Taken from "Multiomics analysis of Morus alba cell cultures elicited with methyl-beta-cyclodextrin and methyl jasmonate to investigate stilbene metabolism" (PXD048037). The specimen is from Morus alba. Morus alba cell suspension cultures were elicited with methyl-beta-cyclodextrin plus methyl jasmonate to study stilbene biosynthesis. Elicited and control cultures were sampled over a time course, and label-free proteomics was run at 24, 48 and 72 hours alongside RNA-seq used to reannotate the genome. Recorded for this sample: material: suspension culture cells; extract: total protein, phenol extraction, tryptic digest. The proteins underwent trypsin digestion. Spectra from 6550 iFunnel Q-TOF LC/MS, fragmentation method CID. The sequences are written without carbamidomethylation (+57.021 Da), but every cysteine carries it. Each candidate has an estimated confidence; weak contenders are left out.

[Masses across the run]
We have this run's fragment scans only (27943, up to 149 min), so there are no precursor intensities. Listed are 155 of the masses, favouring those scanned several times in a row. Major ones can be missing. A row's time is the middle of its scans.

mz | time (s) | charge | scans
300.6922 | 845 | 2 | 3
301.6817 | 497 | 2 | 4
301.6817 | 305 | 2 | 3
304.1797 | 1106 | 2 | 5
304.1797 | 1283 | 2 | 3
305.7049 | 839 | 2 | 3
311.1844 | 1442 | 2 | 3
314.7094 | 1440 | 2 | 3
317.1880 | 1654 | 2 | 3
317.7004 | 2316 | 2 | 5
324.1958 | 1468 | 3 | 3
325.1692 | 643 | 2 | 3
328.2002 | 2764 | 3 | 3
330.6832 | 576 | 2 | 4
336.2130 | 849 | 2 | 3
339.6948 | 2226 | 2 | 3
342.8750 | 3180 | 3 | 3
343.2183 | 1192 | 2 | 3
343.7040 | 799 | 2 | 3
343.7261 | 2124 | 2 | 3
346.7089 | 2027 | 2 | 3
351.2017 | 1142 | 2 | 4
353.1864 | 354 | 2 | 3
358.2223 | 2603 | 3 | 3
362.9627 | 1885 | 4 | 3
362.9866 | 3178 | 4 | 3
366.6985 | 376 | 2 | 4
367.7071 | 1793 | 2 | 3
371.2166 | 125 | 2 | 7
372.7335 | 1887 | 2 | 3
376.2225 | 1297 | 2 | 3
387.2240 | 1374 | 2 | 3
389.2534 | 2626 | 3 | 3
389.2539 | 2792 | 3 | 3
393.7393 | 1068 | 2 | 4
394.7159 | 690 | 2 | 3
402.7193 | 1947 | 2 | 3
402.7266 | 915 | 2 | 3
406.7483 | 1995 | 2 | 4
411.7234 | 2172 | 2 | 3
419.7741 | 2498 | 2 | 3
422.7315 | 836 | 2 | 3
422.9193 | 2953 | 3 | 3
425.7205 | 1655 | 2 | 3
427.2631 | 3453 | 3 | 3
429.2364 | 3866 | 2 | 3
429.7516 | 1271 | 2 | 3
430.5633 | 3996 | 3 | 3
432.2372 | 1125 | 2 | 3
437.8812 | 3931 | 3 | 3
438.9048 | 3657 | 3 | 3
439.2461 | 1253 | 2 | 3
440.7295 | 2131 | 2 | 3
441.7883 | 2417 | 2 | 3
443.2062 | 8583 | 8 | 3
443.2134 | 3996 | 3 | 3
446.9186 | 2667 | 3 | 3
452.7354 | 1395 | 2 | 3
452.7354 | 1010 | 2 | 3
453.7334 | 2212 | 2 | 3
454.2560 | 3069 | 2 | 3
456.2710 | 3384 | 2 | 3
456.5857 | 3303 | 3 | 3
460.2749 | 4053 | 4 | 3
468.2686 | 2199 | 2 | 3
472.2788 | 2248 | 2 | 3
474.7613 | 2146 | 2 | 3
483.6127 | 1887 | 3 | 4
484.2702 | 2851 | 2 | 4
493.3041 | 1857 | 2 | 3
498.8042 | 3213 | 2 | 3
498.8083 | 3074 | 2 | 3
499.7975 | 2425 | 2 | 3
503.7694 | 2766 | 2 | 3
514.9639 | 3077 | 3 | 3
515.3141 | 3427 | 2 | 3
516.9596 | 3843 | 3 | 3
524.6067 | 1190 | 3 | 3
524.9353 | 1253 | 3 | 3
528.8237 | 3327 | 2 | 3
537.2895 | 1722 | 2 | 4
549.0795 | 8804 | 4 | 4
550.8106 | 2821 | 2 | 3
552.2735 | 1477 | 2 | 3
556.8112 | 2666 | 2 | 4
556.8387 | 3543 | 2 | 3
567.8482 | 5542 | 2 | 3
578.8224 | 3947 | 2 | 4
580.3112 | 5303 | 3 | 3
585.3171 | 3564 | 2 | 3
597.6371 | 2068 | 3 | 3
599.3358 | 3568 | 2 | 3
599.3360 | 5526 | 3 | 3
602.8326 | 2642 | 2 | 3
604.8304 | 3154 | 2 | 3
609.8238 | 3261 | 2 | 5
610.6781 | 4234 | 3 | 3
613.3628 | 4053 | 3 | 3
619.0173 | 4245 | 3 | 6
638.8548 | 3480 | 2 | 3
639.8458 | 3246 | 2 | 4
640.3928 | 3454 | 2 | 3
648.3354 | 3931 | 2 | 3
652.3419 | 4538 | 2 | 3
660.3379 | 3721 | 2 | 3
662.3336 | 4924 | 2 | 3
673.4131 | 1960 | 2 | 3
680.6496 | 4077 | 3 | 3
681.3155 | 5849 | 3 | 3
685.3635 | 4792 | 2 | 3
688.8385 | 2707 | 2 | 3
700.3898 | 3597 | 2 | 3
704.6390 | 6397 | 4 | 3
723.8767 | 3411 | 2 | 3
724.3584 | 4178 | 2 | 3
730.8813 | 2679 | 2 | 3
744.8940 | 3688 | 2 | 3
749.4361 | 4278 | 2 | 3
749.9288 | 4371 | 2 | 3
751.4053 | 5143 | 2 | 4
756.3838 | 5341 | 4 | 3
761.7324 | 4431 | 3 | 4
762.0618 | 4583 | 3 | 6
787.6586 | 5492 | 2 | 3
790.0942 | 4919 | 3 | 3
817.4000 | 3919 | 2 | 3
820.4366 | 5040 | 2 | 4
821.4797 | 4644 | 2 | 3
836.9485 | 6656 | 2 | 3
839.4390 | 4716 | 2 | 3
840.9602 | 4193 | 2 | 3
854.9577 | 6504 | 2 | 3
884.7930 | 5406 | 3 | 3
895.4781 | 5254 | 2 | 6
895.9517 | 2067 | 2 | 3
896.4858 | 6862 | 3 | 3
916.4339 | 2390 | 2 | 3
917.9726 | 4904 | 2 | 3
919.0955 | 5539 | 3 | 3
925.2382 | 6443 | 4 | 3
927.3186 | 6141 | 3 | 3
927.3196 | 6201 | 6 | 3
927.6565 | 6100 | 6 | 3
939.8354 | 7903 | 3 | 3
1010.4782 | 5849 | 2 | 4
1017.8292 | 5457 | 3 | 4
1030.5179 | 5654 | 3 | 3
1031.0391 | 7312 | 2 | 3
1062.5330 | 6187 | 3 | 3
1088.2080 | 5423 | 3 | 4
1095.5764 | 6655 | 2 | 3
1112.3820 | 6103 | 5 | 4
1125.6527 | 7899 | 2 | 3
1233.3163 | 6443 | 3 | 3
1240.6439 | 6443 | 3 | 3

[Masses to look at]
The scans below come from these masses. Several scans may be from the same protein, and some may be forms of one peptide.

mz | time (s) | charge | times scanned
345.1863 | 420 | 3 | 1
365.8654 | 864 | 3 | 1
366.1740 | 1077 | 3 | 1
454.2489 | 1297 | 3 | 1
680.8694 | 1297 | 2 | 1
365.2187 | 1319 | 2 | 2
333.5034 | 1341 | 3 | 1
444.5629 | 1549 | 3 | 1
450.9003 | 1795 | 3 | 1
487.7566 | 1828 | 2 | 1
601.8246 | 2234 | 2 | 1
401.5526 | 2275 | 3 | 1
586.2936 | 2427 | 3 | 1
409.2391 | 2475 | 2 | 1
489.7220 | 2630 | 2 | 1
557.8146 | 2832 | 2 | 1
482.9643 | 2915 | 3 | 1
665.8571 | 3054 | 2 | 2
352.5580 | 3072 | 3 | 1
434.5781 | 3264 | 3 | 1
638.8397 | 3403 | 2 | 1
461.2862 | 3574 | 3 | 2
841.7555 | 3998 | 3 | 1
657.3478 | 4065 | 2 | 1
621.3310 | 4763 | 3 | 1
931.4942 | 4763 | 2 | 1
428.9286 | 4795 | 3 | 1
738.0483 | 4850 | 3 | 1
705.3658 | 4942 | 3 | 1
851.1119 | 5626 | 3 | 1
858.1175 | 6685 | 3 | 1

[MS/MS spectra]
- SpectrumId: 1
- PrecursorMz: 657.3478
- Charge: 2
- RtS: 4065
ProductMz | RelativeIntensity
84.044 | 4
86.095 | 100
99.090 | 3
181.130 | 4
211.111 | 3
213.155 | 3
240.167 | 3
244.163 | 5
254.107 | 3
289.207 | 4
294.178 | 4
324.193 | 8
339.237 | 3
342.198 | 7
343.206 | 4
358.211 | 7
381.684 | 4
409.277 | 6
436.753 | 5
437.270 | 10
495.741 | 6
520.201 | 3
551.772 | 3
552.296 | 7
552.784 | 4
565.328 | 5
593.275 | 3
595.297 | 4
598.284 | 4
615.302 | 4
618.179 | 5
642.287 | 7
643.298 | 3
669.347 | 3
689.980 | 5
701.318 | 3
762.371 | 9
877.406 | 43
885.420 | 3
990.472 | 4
Hits:
#1 [Gln->pyro-Glu]-QVLIDFQENPK: 90%
What each peak is: y2 (244.163), y3 (358.211), y5 (615.302), y6 (762.371), y6^2 (381.684), y7 (877.406), y8 (990.472), y8^2 (495.741), b2 (211.111), b3 (324.193), b4 (437.270), b5 (552.296), y5-NH3 (598.284), a1 (84.044), a4 (409.277), LID internal (342.198), DFQE internal (520.201), L/I immonium (86.095)

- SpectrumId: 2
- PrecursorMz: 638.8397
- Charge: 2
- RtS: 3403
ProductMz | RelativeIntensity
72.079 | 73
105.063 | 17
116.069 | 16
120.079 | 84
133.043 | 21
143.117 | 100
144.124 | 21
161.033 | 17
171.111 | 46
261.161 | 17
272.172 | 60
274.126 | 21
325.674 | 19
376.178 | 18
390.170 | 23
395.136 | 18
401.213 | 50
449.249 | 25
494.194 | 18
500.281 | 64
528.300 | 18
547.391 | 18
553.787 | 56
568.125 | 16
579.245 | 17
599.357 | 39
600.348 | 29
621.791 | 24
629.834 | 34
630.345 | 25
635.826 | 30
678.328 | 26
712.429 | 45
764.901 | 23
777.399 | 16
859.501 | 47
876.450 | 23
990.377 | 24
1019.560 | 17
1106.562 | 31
Hits:
#1 VASCFLVVEPR: 99%
What each peak is: y2 (272.172), y3 (401.213), y4 (500.281), y5 (599.357), y6 (712.429), y7 (859.501), y9 (1106.562), y9^2 (553.787), b2 (171.111), b6 (678.328), b7 (777.399), b8 (876.450), a2 (143.117), precursor-H2O^2 (629.834), SCF internal (395.136), V immonium (72.079), F immonium (120.079), C(cam) immonium (133.043)

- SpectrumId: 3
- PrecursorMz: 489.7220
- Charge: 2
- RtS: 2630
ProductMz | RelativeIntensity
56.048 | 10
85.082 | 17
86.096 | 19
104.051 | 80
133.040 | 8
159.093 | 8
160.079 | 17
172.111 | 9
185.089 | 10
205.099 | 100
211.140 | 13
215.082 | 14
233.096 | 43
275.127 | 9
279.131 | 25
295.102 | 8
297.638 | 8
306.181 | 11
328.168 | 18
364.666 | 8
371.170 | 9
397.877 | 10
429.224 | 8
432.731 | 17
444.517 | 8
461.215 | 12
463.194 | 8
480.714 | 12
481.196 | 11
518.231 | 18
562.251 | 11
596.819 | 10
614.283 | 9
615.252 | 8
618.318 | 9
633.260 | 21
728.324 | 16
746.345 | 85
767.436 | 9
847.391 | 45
Hits:
#1 MTLDFHTN: 99%
What each peak is: y3 (371.170), y4 (518.231), y5 (633.260), y6 (746.345), y7 (847.391), b2 (233.096), b4 (461.215), y5-H2O (615.252), y6-H2O (728.324), y6-H2O^2 (364.666), b2-H2O (215.082), b3-H2O (328.168), a2 (205.099), precursor-H2O^2 (480.714), L/I immonium (86.096), M immonium (104.051)

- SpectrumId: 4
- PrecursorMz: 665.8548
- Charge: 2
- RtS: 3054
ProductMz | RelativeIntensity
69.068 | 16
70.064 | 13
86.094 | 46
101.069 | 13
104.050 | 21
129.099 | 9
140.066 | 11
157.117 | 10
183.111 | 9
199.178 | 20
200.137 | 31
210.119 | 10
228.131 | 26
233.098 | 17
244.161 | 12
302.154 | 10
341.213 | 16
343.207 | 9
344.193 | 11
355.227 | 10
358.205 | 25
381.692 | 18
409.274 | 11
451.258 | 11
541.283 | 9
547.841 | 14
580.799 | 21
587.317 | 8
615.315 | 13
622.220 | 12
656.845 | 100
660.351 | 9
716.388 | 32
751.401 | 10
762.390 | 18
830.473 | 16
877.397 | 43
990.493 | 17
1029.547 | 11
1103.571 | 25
Relative to scan 1, this peptide measures about 17.01 Da heavier. Shared peaks include that scan's y2, y3, y5, y6^2, y7 and y8. Moved by the same mass: scan 1's b2 to 228.131, b3 to 341.213.
Hits:
#1 QVLIDFQENPK: 99%
What each peak is: y2 (244.161), y3 (358.205), y5 (615.315), y6 (762.390), y6^2 (381.692), y7 (877.397), y8 (990.493), y9 (1103.571), b2 (228.131), b3 (341.213), b6 (716.388), b2-H2O (210.119), a1 (101.069), a2 (200.137), precursor-H2O^2 (656.845), P immonium (70.064), L/I immonium (86.094)

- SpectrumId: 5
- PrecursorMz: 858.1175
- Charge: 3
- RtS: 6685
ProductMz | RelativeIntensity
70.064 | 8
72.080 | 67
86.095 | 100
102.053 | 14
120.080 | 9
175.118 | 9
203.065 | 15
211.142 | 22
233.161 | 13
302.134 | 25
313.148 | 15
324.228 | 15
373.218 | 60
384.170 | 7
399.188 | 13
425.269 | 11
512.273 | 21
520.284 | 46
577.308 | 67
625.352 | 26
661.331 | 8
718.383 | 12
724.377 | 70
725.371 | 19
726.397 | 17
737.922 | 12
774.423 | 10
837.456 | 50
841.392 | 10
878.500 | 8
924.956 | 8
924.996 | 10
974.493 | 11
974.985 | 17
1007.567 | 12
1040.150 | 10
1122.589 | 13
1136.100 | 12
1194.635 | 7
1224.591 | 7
Hits:
#1 SDVPIITPNELAEADGLLFGFPTR: 99%
What each peak is: y1 (175.118), y3 (373.218), y4 (520.284), y5 (577.308), y6 (724.377), y7 (837.456), y9 (1007.567), y10 (1122.589), y18^2 (974.493), y21^2 (1136.100), b2 (203.065), b3 (302.134), b4 (399.188), b5 (512.273), b6 (625.352), b7 (726.397), PI internal (211.142), TPN internal (313.148), PII internal (324.228), P immonium (70.064), V immonium (72.080), L/I immonium (86.095), E immonium (102.053), F immonium (120.080)

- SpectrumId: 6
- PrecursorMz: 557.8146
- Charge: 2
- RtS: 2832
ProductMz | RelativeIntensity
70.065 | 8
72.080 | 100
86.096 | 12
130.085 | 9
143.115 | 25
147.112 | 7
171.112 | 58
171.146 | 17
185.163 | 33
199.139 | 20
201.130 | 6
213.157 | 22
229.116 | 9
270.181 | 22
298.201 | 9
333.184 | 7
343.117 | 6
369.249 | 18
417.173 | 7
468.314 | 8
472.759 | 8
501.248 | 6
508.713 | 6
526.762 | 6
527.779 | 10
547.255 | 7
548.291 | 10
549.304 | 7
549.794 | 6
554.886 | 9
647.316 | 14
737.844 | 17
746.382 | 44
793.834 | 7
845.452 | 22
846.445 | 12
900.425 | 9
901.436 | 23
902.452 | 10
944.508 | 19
Hits:
#1 VAVVVANEWK: 99%
What each peak is: y1 (147.112), y5 (647.316), y6 (746.382), y7 (845.452), y8 (944.508), y8^2 (472.759), b2 (171.112), b3 (270.181), b4 (369.249), b5 (468.314), y1-NH3 (130.085), a2 (143.115), precursor-NH3^2 (549.304), V immonium (72.080)

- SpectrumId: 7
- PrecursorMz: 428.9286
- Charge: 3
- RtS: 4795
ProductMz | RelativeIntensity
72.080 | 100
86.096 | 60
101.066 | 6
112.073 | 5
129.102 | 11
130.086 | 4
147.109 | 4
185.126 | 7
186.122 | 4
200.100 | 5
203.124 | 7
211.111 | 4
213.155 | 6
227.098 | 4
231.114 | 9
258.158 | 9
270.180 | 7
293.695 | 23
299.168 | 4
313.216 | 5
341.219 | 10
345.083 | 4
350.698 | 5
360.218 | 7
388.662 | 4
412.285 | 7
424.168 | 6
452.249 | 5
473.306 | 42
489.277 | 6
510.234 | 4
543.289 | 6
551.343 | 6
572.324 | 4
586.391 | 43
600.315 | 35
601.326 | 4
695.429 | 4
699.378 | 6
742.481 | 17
Hits:
#1 VMQALGVLLNVK: 99%
What each peak is: y1 (147.109), y3 (360.218), y4 (473.306), y5 (586.391), y5^2 (293.695), y7 (742.481), b2 (231.114), b5 (543.289), b6 (600.315), b7 (699.378), y1-H2O (129.102), y1-NH3 (130.086), a2 (203.124), AL internal (185.126), QA internal (200.100), VL internal (213.155), LGV internal (270.180), V immonium (72.080), L/I immonium (86.096)

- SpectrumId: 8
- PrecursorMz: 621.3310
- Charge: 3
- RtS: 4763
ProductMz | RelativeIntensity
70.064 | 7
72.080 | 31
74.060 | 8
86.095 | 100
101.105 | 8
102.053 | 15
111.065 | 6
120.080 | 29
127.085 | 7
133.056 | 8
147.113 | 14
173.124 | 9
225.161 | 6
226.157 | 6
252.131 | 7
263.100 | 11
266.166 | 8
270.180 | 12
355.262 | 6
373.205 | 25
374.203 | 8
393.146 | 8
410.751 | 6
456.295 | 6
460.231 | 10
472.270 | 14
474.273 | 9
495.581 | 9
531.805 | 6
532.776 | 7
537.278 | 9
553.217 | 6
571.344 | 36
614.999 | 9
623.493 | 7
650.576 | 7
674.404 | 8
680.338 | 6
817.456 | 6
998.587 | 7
Hits:
#1 LGVLSSEEFDTLVVPEK: 90%
What each peak is: y1 (147.113), y1^2 (74.060), y3 (373.205), y4 (472.270), y5 (571.344), b3 (270.180), FD internal (263.100), P immonium (70.064), V immonium (72.080), L/I immonium (86.095), K immonium (101.105), E immonium (102.053), F immonium (120.080)

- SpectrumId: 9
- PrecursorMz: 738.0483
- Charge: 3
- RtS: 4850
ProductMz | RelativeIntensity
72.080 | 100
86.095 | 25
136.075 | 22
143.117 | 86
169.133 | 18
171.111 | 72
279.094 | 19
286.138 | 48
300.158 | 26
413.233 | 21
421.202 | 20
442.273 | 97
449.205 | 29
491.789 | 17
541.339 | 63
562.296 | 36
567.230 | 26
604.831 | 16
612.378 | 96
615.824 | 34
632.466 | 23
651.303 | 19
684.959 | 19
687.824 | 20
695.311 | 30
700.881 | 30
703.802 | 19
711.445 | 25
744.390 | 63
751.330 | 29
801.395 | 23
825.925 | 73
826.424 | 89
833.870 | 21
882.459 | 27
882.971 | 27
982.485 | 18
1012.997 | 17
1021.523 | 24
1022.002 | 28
Hits:
#1 AVDYLYSGIPEAAEVAVPVAR and a sodium ion in place of a proton (+21.982 Da), position not fixed by the fragments: 90%
What each peak is: y4 (442.273), y5 (541.339), y6 (612.378), y7 (711.445), y10^2 (491.789), y12^2 (615.824), y14^2 (700.881), y15^2 (744.390), y16^2 (825.925), y17^2 (882.459), y19^2 (1021.523), b2 (171.111), b3 (286.138), b4 (449.205), b5 (562.296), b9 (982.485), y19-NH3^2 (1012.997), a2 (143.117), DY internal (279.094), V immonium (72.080), L/I immonium (86.095), Y immonium (136.075), y16^2 isotope (826.424)

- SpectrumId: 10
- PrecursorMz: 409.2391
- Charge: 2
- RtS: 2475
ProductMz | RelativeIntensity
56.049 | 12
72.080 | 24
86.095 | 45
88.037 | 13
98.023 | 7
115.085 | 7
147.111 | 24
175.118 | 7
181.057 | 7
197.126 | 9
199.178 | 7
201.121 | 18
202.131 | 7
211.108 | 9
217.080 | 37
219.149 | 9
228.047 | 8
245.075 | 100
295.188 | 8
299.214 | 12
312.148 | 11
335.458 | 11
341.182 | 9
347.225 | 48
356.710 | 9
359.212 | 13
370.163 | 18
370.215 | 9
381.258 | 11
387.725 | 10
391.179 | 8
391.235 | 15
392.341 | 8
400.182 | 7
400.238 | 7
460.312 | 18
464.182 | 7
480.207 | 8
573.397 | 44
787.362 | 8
Hits:
#1 DEIISLK: 95%
What each peak is: y1 (147.111), y3 (347.225), y4 (460.312), y5 (573.397), b2 (245.075), a2 (217.080), precursor-H2O^2 (400.238), IS internal (201.121), L/I immonium (86.095)

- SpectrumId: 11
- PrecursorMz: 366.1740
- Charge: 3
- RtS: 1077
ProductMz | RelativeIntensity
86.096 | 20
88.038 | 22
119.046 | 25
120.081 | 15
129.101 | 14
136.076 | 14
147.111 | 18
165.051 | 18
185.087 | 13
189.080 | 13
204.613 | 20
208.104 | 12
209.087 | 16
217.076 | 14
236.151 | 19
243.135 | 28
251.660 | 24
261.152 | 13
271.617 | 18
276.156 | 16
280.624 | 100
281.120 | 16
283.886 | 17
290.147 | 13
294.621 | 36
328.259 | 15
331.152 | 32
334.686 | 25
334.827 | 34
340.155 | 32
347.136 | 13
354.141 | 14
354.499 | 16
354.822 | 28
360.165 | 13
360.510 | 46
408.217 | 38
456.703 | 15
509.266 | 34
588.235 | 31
Hits:
#1 DTHYATFNK: 95%
What each peak is: y1 (147.111), y2 (261.152), y3 (408.217), y3^2 (204.613), y4 (509.266), b2 (217.076), b3 (354.141), b5 (588.235), b5^2 (294.621), y1-H2O (129.101), a1 (88.038), precursor-H2O^3 (360.165), F immonium (120.081), Y immonium (136.076)

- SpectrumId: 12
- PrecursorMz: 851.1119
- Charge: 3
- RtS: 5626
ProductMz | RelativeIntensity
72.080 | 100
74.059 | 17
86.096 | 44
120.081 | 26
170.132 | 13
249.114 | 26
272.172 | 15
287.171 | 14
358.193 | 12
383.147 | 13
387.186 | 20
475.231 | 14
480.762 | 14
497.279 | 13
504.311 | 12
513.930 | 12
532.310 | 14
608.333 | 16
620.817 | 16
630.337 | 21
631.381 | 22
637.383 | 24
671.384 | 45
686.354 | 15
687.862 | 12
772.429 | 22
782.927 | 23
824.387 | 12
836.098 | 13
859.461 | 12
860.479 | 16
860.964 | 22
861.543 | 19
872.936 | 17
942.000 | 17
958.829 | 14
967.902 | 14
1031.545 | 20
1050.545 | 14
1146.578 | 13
Hits:
#1 IAVTFVNGVEEVFDATSTPAQSIR: 90%
What each peak is: y6 (671.384), y7 (772.429), y8 (859.461), y9^2 (480.762), y10 (1031.545), y11 (1146.578), b5 (532.310), b6 (631.381), TSTP internal (387.186), V immonium (72.080), T immonium (74.059), L/I immonium (86.096), F immonium (120.081)

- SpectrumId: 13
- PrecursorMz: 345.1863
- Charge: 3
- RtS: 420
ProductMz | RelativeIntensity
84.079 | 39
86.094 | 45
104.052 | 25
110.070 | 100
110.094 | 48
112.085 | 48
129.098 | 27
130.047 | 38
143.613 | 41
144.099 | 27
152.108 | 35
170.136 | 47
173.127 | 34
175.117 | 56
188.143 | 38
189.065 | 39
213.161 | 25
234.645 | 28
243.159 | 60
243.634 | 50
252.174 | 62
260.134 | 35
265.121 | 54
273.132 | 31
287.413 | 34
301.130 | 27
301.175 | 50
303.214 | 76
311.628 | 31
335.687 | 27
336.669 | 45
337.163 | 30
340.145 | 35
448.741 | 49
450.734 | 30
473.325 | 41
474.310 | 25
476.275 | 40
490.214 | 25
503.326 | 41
Hits:
#1 HYTESLKR: 95%
What each peak is: y1 (175.117), y2 (303.214), y2^2 (152.108), y4 (503.326), y4^2 (252.174), y7^2 (448.741), b2 (301.130), y4-H2O^2 (243.159), a2 (273.132), K-NH3 immonium (84.079), L/I immonium (86.094), H immonium (110.070), R-NH3 immonium (112.085)

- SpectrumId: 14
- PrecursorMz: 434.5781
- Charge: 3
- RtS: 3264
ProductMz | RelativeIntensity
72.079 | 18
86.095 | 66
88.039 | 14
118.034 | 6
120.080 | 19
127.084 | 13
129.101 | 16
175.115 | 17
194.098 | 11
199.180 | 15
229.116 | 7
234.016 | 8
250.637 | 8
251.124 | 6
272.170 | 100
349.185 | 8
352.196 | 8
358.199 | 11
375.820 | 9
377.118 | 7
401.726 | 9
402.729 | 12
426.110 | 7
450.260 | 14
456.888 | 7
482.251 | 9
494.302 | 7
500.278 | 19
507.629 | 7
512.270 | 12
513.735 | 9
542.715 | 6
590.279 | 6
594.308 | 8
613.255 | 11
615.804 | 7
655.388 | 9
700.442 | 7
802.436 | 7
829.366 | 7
Hits:
#1 VKIEFNALDPR: 60%
What each peak is: y2 (272.170), y4 (500.278), b7 (802.436), b7^2 (401.726), LD internal (229.116), V immonium (72.079), L/I immonium (86.095), D immonium (88.039), F immonium (120.080)

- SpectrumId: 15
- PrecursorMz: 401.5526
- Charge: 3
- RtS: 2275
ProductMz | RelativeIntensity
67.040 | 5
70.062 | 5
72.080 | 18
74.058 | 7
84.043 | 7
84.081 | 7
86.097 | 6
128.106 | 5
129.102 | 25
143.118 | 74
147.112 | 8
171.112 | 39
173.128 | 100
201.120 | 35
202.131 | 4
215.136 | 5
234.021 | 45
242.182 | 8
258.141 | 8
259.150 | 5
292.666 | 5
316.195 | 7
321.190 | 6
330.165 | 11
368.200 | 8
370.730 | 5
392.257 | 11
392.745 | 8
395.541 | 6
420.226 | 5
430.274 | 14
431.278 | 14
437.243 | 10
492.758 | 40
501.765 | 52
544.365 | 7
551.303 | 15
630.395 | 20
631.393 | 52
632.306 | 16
Hits:
#1 TVELKPDWSK: 99%
What each peak is: y1 (147.112), y3 (420.226), y5 (632.306), y7^2 (437.243), y8^2 (501.765), y9^2 (551.303), b2 (201.120), b3 (330.165), y1-H2O (129.102), y8-H2O^2 (492.758), a2 (173.128), P immonium (70.062), V immonium (72.080), K-NH3 immonium (84.081), L/I immonium (86.097)

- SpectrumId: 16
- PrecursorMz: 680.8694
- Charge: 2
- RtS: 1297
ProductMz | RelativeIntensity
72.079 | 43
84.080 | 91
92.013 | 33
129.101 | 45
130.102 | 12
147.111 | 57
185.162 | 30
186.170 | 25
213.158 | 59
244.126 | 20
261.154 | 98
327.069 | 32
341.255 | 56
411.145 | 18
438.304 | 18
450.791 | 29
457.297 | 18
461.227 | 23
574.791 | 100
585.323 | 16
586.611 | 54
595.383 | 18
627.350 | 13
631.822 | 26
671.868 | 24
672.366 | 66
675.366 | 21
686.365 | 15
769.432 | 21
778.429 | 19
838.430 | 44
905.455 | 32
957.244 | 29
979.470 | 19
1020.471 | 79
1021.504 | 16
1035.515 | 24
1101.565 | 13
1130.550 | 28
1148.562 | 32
Hits:
#1 VLKDETTLAENK: 99%
What each peak is: y1 (147.111), y2 (261.154), y4 (461.227), y6 (675.366), y8 (905.455), y9 (1020.471), y10 (1148.562), y10^2 (574.791), b2 (213.158), b3 (341.255), b5 (585.323), b6 (686.365), y1-H2O (129.101), y2-NH3 (244.126), y10-H2O (1130.550), a2 (185.162), precursor-H2O^2 (671.868), precursor-NH3^2 (672.366), V immonium (72.079), K-NH3 immonium (84.080)

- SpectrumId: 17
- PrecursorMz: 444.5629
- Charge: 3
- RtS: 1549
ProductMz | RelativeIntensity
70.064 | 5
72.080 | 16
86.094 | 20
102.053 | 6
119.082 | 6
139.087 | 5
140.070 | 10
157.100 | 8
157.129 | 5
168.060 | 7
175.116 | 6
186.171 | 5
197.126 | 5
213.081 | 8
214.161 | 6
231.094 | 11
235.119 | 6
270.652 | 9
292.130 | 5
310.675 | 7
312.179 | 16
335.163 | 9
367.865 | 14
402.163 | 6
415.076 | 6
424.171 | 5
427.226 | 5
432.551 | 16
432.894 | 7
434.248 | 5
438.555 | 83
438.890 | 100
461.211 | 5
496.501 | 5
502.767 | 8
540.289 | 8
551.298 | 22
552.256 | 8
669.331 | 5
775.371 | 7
Hits:
#1 ETPHVVELDHR: 98%
What each peak is: y1 (175.116), y2 (312.179), y4 (540.289), y4^2 (270.652), y5 (669.331), y5^2 (335.163), y8^2 (502.767), y9^2 (551.298), y9^3 (367.865), b2 (231.094), precursor-H2O^3 (438.555), precursor-NH3^3 (438.890), PH internal (235.119), P immonium (70.064), V immonium (72.080), L/I immonium (86.094)

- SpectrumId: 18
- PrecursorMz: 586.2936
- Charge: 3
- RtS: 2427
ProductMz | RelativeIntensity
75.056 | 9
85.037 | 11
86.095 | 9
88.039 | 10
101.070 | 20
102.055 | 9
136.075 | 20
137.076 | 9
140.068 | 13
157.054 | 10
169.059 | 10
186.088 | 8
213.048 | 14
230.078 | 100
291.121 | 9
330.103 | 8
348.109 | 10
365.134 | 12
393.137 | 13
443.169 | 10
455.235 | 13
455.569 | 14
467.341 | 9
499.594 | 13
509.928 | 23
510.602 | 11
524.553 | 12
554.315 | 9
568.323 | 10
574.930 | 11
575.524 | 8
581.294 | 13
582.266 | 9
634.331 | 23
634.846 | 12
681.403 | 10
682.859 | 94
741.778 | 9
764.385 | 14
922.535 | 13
Hits:
#1 DNYPCGQQLLIHNGK: 90%
What each peak is: y4 (455.235), y5 (568.323), y6 (681.403), y8 (922.535), y10^2 (554.315), y11^2 (634.331), y12^2 (682.859), y13^2 (764.385), y13^3 (509.928), b2 (230.078), b3 (393.137), b2-NH3 (213.048), a1 (88.039), GQ internal (186.088), PCGQ internal (443.169), L/I immonium (86.095), Q immonium (101.070), Y immonium (136.075)

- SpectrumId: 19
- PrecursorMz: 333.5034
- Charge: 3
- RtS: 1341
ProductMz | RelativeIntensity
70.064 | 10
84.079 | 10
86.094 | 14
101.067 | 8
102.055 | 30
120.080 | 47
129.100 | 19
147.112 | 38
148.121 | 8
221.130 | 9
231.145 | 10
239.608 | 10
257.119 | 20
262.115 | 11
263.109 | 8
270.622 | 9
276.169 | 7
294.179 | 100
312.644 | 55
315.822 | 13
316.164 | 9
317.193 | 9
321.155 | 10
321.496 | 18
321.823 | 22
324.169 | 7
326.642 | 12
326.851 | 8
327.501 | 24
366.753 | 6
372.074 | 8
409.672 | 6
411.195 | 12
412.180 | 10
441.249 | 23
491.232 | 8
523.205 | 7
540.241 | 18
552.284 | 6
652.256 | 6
Hits:
#1 EKGNEFFK: 90%
What each peak is: y1 (147.112), y2 (294.179), y3 (441.249), y3^2 (221.130), y2-H2O (276.169), y4-H2O (552.284), b4-H2O (411.195), b4-NH3 (412.180), b5-H2O (540.241), b5-H2O^2 (270.622), a1 (102.055), precursor-H2O^3 (327.501), F immonium (120.080)

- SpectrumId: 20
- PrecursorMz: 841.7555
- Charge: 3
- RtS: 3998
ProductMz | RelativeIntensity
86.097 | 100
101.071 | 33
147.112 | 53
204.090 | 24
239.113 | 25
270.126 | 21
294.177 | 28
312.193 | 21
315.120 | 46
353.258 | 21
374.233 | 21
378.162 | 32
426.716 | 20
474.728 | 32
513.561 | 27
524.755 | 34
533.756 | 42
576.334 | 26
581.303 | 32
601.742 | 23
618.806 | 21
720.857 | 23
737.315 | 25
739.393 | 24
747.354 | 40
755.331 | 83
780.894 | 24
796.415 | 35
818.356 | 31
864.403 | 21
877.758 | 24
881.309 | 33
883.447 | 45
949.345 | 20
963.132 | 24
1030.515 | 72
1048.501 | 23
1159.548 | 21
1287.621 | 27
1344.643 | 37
Hits:
#1 THTQDATPLTLGQEFSGYTTQVK: 99%
What each peak is: y1 (147.112), y3 (374.233), y5 (576.334), y6 (739.393), y7 (796.415), y8 (883.447), y9 (1030.515), y10 (1159.548), y11 (1287.621), y12 (1344.643), b2 (239.113), b7 (755.331), b7^2 (378.162), b10^2 (533.756), b12^2 (618.806), b14^2 (747.354), b16^2 (864.403), y13-NH3^2 (720.857), b7-H2O (737.315), b9-NH3^2 (474.728), b10-H2O (1048.501), b10-H2O^2 (524.755), b11-H2O^2 (581.303), L/I immonium (86.097), Q immonium (101.071)

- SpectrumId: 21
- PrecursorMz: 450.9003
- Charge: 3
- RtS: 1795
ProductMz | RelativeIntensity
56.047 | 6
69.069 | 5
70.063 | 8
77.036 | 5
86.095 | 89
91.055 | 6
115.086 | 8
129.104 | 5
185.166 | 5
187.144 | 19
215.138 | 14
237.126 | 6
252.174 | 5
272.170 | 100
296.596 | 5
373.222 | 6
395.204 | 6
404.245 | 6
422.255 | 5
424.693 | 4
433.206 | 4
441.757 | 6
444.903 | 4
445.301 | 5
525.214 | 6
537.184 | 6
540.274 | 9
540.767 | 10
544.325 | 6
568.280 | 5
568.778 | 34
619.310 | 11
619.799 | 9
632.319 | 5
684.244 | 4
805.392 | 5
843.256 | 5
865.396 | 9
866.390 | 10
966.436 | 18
Hits:
#1 ITYEEISKDPR: 75%
What each peak is: y2 (272.170), y9^2 (568.778), y10^2 (619.310), b2 (215.138), b9^2 (540.274), a2 (187.144), precursor-H2O^3 (444.903), P immonium (70.063), L/I immonium (86.095)

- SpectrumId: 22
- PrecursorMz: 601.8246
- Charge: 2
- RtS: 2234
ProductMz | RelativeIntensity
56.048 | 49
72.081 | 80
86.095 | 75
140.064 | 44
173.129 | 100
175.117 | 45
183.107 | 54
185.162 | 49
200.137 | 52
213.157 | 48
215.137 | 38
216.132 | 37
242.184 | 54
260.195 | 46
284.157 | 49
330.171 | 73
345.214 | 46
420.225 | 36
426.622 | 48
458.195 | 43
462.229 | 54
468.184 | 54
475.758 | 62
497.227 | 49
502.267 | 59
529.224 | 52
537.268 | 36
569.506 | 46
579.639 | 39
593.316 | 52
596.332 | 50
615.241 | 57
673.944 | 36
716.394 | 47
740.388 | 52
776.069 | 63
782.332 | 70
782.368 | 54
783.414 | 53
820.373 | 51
Hits:
#1 TVELKPDWSK: 60%
What each peak is: y3 (420.225), b3 (330.171), b7 (783.414), y2-H2O (216.132), a2 (173.129), precursor-NH3^2 (593.316), V immonium (72.081), L/I immonium (86.095)

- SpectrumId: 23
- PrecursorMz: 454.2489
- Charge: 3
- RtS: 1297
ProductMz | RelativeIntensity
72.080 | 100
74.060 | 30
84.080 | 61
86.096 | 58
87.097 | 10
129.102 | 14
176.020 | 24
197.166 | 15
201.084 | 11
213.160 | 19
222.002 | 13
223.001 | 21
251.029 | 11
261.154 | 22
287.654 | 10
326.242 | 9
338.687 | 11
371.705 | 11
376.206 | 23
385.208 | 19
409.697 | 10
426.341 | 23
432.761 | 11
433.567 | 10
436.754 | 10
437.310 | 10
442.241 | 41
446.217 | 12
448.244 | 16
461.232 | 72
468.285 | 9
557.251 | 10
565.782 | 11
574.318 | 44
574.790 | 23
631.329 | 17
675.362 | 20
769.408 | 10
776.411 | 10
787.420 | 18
The same neutral mass as scan 16, at another charge and at about the same time. The peaks in common include scan 16's b2, y2, y4, y6 and y10^2.
Hits:
#1 VLKDETTLAENK: 99%
What each peak is: y1^2 (74.060), y2 (261.154), y4 (461.232), y5 (574.318), y6 (675.362), y7 (776.411), y10^2 (574.790), y11^2 (631.329), b2 (213.160), b7 (787.420), y1-H2O (129.102), y10-H2O^2 (565.782), b7-H2O (769.408), b7-H2O^2 (385.208), b8-NH3^2 (442.241), precursor-H2O^3 (448.244), AE internal (201.084), V immonium (72.080), K-NH3 immonium (84.080), L/I immonium (86.096)

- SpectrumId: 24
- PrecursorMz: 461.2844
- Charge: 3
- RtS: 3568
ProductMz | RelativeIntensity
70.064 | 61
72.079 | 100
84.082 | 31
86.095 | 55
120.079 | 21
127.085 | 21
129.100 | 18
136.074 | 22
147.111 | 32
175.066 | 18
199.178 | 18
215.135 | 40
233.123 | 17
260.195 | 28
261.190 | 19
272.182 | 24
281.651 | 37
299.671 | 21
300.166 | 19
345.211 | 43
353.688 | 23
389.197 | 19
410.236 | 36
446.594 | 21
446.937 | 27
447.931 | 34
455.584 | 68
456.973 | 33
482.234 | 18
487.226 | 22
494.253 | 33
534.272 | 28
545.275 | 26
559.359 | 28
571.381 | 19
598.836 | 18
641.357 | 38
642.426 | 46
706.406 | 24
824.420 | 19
Hits:
#1 [Formyl]-KILEEVALIPTK: 20%
#2 K[Formyl]ILEEVALIPTK: 10%
What each peak is under the best match: y1 (147.111), y3 (345.211), y5 (571.381), y6 (642.426), b5 (641.357), a1 (129.100), P immonium (70.064), V immonium (72.079), K-NH3 immonium (84.082), L/I immonium (86.095)

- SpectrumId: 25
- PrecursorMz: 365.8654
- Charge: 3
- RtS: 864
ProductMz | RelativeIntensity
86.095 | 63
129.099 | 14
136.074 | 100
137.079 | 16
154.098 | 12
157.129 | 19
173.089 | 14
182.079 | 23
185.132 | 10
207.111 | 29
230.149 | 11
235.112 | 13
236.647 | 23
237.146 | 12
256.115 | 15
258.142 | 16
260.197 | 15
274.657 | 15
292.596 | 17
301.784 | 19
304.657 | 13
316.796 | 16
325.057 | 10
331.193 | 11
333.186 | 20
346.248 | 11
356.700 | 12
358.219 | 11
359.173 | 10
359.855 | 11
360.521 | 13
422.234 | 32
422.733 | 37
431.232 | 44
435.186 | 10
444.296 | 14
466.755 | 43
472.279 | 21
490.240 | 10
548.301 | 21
Hits:
#1 YAEALSDAKK: 80%
What each peak is: y3 (346.248), y5 (548.301), y5^2 (274.657), y6^2 (331.193), y8^2 (431.232), y9^2 (466.755), b2 (235.112), b4 (435.186), y8-H2O^2 (422.234), y8-NH3^2 (422.733), a2 (207.111), precursor-H2O^3 (359.855), L/I immonium (86.095), Y immonium (136.074), Y immonium isotope (137.079)

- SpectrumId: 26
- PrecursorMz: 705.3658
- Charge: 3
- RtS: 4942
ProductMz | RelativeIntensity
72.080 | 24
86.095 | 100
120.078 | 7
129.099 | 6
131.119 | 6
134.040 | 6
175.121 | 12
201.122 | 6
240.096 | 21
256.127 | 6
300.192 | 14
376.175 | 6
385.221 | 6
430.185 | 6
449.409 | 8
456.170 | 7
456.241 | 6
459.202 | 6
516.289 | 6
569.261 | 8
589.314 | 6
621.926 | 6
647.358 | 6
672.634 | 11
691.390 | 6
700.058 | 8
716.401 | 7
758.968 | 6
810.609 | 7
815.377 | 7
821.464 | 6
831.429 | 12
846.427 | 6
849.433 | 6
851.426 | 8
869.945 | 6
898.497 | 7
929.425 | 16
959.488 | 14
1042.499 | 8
Hits:
#1 EQTDLEVNLLQDSLNNIR: 90%
What each peak is: y1 (175.121), y4 (516.289), y6 (716.401), y7 (831.429), y8 (959.488), b7 (815.377), b8 (929.425), b9 (1042.499), y3-NH3 (385.221), y15-NH3^2 (869.945), b2-H2O (240.096), b4-H2O (456.170), b5-H2O (569.261), SL internal (201.122), LEVN internal (456.241), V immonium (72.080), L/I immonium (86.095)

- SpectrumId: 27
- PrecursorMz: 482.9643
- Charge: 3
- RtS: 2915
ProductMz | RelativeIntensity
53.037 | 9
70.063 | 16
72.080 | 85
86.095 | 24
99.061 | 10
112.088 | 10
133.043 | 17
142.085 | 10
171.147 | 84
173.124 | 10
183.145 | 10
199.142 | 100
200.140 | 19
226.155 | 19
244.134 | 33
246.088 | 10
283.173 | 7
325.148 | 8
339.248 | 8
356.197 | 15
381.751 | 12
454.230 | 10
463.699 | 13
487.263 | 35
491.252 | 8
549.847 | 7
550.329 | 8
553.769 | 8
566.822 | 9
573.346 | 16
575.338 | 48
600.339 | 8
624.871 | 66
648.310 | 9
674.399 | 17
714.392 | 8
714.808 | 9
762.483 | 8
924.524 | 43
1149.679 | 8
Hits:
#1 VVVPKPINLPSQR: 99%
What each peak is: y4 (487.263), y4^2 (244.134), y5 (600.339), y6 (714.392), y8 (924.524), y10 (1149.679), y10^2 (575.338), y11^2 (624.871), y12^2 (674.399), b2 (199.142), y10-NH3^2 (566.822), a2 (171.147), PK internal (226.155), PKPIN internal (550.329), P immonium (70.063), V immonium (72.080), L/I immonium (86.095), R-NH3 immonium (112.088)

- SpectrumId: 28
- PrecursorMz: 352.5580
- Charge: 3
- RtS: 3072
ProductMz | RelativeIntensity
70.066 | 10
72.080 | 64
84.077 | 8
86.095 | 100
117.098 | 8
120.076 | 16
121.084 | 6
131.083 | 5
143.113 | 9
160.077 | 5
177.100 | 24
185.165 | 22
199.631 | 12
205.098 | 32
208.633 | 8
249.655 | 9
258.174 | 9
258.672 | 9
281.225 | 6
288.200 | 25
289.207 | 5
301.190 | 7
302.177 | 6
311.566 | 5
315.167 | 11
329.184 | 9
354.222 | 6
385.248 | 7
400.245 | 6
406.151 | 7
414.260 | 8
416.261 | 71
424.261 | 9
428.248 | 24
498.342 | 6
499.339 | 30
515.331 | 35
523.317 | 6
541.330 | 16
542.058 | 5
Hits:
#1 LVSAGIVQIR: 90%
What each peak is: y2 (288.200), y3 (416.261), y3^2 (208.633), y4 (515.331), b5 (428.248), b6 (541.330), y4-NH3^2 (249.655), b6-H2O (523.317), a2 (185.165), VSAG internal (315.167), V immonium (72.080), L/I immonium (86.095)

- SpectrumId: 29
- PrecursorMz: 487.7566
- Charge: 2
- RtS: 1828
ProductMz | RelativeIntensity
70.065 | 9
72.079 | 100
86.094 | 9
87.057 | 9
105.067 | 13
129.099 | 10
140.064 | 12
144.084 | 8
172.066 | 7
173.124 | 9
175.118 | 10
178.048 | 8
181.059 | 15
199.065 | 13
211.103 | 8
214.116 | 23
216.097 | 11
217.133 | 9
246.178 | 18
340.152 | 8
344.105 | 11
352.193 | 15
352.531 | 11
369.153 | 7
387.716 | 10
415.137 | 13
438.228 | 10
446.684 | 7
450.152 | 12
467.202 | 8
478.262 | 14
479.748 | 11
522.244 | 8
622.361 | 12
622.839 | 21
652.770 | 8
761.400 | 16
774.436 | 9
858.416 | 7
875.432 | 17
Hits:
#1 VNADDIISK: 35%
What each peak is: y7 (761.400), y8 (875.432), y8^2 (438.228), b2 (214.116), y8-NH3 (858.416), V immonium (72.079), L/I immonium (86.094)

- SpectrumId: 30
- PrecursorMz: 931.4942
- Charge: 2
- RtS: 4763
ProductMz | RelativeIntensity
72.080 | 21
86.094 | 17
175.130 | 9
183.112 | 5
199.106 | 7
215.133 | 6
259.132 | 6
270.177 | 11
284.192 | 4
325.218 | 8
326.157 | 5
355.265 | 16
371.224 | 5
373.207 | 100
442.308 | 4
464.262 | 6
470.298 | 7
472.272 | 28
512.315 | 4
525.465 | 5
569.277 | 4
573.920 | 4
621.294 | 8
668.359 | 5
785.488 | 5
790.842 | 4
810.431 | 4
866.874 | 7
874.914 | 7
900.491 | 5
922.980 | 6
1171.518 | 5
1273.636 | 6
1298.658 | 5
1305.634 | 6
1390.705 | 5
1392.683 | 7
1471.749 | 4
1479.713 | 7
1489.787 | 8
The same neutral mass as scan 8, at another charge and at about the same time. The peaks in common include that scan's b3, y3 and y4.
Hits:
#1 LGVLSSEEFDTLVVPEK: 99%
What each peak is: y3 (373.207), y4 (472.272), y7 (785.488), y8 (900.491), y11 (1305.634), y12 (1392.683), y13 (1479.713), b3 (270.177), b5 (470.298), b13 (1390.705), b14 (1489.787), y2-NH3 (259.132), b7-H2O (668.359), b12-H2O (1273.636), b14-H2O (1471.749), precursor-NH3^2 (922.980), V immonium (72.080), L/I immonium (86.094)

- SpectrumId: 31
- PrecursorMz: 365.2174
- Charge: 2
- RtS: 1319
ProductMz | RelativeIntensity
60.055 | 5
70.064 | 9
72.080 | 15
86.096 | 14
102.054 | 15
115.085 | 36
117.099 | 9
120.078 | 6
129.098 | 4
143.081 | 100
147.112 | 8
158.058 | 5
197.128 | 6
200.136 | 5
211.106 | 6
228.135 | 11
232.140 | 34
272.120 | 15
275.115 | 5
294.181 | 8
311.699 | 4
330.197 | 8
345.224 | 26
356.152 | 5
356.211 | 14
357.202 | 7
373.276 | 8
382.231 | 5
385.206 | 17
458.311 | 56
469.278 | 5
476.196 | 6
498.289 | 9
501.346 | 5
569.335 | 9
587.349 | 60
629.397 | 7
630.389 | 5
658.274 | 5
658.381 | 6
Hits:
#1 AAEILGR: 98%
What each peak is: y2 (232.140), y3 (345.224), y4 (458.311), y5 (587.349), y5^2 (294.181), y6 (658.381), b2 (143.081), b3 (272.120), b4 (385.206), b5 (498.289), y5-H2O (569.335), a2 (115.085), precursor-H2O^2 (356.211), L/I immonium (86.096), E immonium (102.054)

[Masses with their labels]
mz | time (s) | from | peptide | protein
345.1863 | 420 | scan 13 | HYTESLKR | Heat shock protein STI (W9R4M6)
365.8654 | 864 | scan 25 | YAEALSDAKK (uncertain) | Heat shock protein STI (W9R4M6), if the peptide is right
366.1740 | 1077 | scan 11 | DTHYATFNK | Heterogeneous nuclear ribonucleoprotein 27C (W9S209)
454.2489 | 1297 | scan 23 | VLKDETTLAENK | Ubiquitin receptor RAD23 (W9SKK2)
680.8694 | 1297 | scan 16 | VLKDETTLAENK | Ubiquitin receptor RAD23 (W9SKK2)
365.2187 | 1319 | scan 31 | AAEILGR | fumarate hydratase (W9RTY2)
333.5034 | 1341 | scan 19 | EKGNEFFK | Heat shock protein STI (W9R4M6)
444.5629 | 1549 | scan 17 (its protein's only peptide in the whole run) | ETPHVVELDHR | Glutaredoxin domain-containing protein (W9QHE7) (rests on one peptide)
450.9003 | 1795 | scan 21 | ITYEEISKDPR (uncertain) | ATP-dependent Clp protease proteolytic subunit (W9RI69), if the peptide is right
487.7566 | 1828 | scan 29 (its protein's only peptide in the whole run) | VNADDIISK (only a guess) | ENT domain-containing protein (W9S7Q5), if the peptide is right (rests on one peptide)
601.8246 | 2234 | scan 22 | TVELKPDWSK (uncertain) | Heat shock protein STI (W9R4M6), if the peptide is right
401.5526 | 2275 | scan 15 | TVELKPDWSK | Heat shock protein STI (W9R4M6)
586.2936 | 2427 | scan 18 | DNYPCGQQLLIHNGK | Ubiquitin receptor RAD23 (W9SKK2)
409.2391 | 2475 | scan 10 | DEIISLK | Tether containing UBX domain for GLUT4 (W9S8K7)
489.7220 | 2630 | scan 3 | MTLDFHTN | 40S ribosomal protein S17-4 (W9S189)
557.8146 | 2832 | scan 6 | VAVVVANEWK | Microtubule-associated protein 70-2 (W9QPZ4)
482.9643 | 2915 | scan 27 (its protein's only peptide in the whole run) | VVVPKPINLPSQR | Protein MODIFIER OF SNC1 1 (W9S7K7) (rests on one peptide)
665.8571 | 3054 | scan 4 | QVLIDFQENPK | Heat shock protein STI (W9R4M6)
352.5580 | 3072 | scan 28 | LVSAGIVQIR | Heat shock protein STI (W9R4M6)
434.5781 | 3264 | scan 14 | VKIEFNALDPR (uncertain) | Large ribosomal subunit protein mL53 (W9QFR6), if the peptide is right
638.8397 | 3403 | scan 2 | VASCFLVVEPR | Ankyrin repeat domain-containing protein (W9SCJ5)
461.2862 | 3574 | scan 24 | [Formyl]-KILEEVALIPTK (only a guess) | 40S ribosomal protein S17-4 (W9S189), if the peptide is right
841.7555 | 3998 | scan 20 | THTQDATPLTLGQEFSGYTTQVK | fumarate hydratase (W9RTY2)
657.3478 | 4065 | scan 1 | [Gln->pyro-Glu]-QVLIDFQENPK | Heat shock protein STI (W9R4M6)
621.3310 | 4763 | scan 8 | LGVLSSEEFDTLVVPEK | fumarate hydratase (W9RTY2)
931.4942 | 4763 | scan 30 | LGVLSSEEFDTLVVPEK | fumarate hydratase (W9RTY2)
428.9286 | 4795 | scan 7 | VMQALGVLLNVK | Heat shock protein STI (W9R4M6)
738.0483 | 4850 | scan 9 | AVDYLYSGIPEAAEVAVPVAR with a sodium ion in place of a proton (+21.982 Da); the site is not settled | Ubiquitin receptor RAD23 (W9SKK2)
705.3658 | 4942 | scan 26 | EQTDLEVNLLQDSLNNIR | Putative prefoldin subunit 5 (W9QRI5)
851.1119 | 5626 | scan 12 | IAVTFVNGVEEVFDATSTPAQSIR | Large ribosomal subunit protein mL53 (W9QFR6)
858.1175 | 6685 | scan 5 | SDVPIITPNELAEADGLLFGFPTR | NAD(P)H dehydrogenase (quinone) (W9S6S3)

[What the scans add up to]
- Scans 1, 4, 7, 13, 15, 19 and 28: 6 peptides of Heat shock protein STI (L484_019004, W9R4M6, Morus notabilis). These scans cover residues 62-71, 180-191, 390-397, 407-414, 537-547 and 565-574 of its 574 residues. Scans 22 and 25 may belong here too.
- Scans 8, 20, 30 and 31: 3 peptides of fumarate hydratase (L484_007482, W9RTY2, Morus notabilis). These scans cover residues 145-151, 217-239 and 472-488 of its 494 residues.
- Scans 9, 16, 18 and 23: 3 peptides of Ubiquitin receptor RAD23 (L484_004410, W9SKK2, Morus notabilis). These scans cover residues 37-63 and 231-251 of its 421 residues.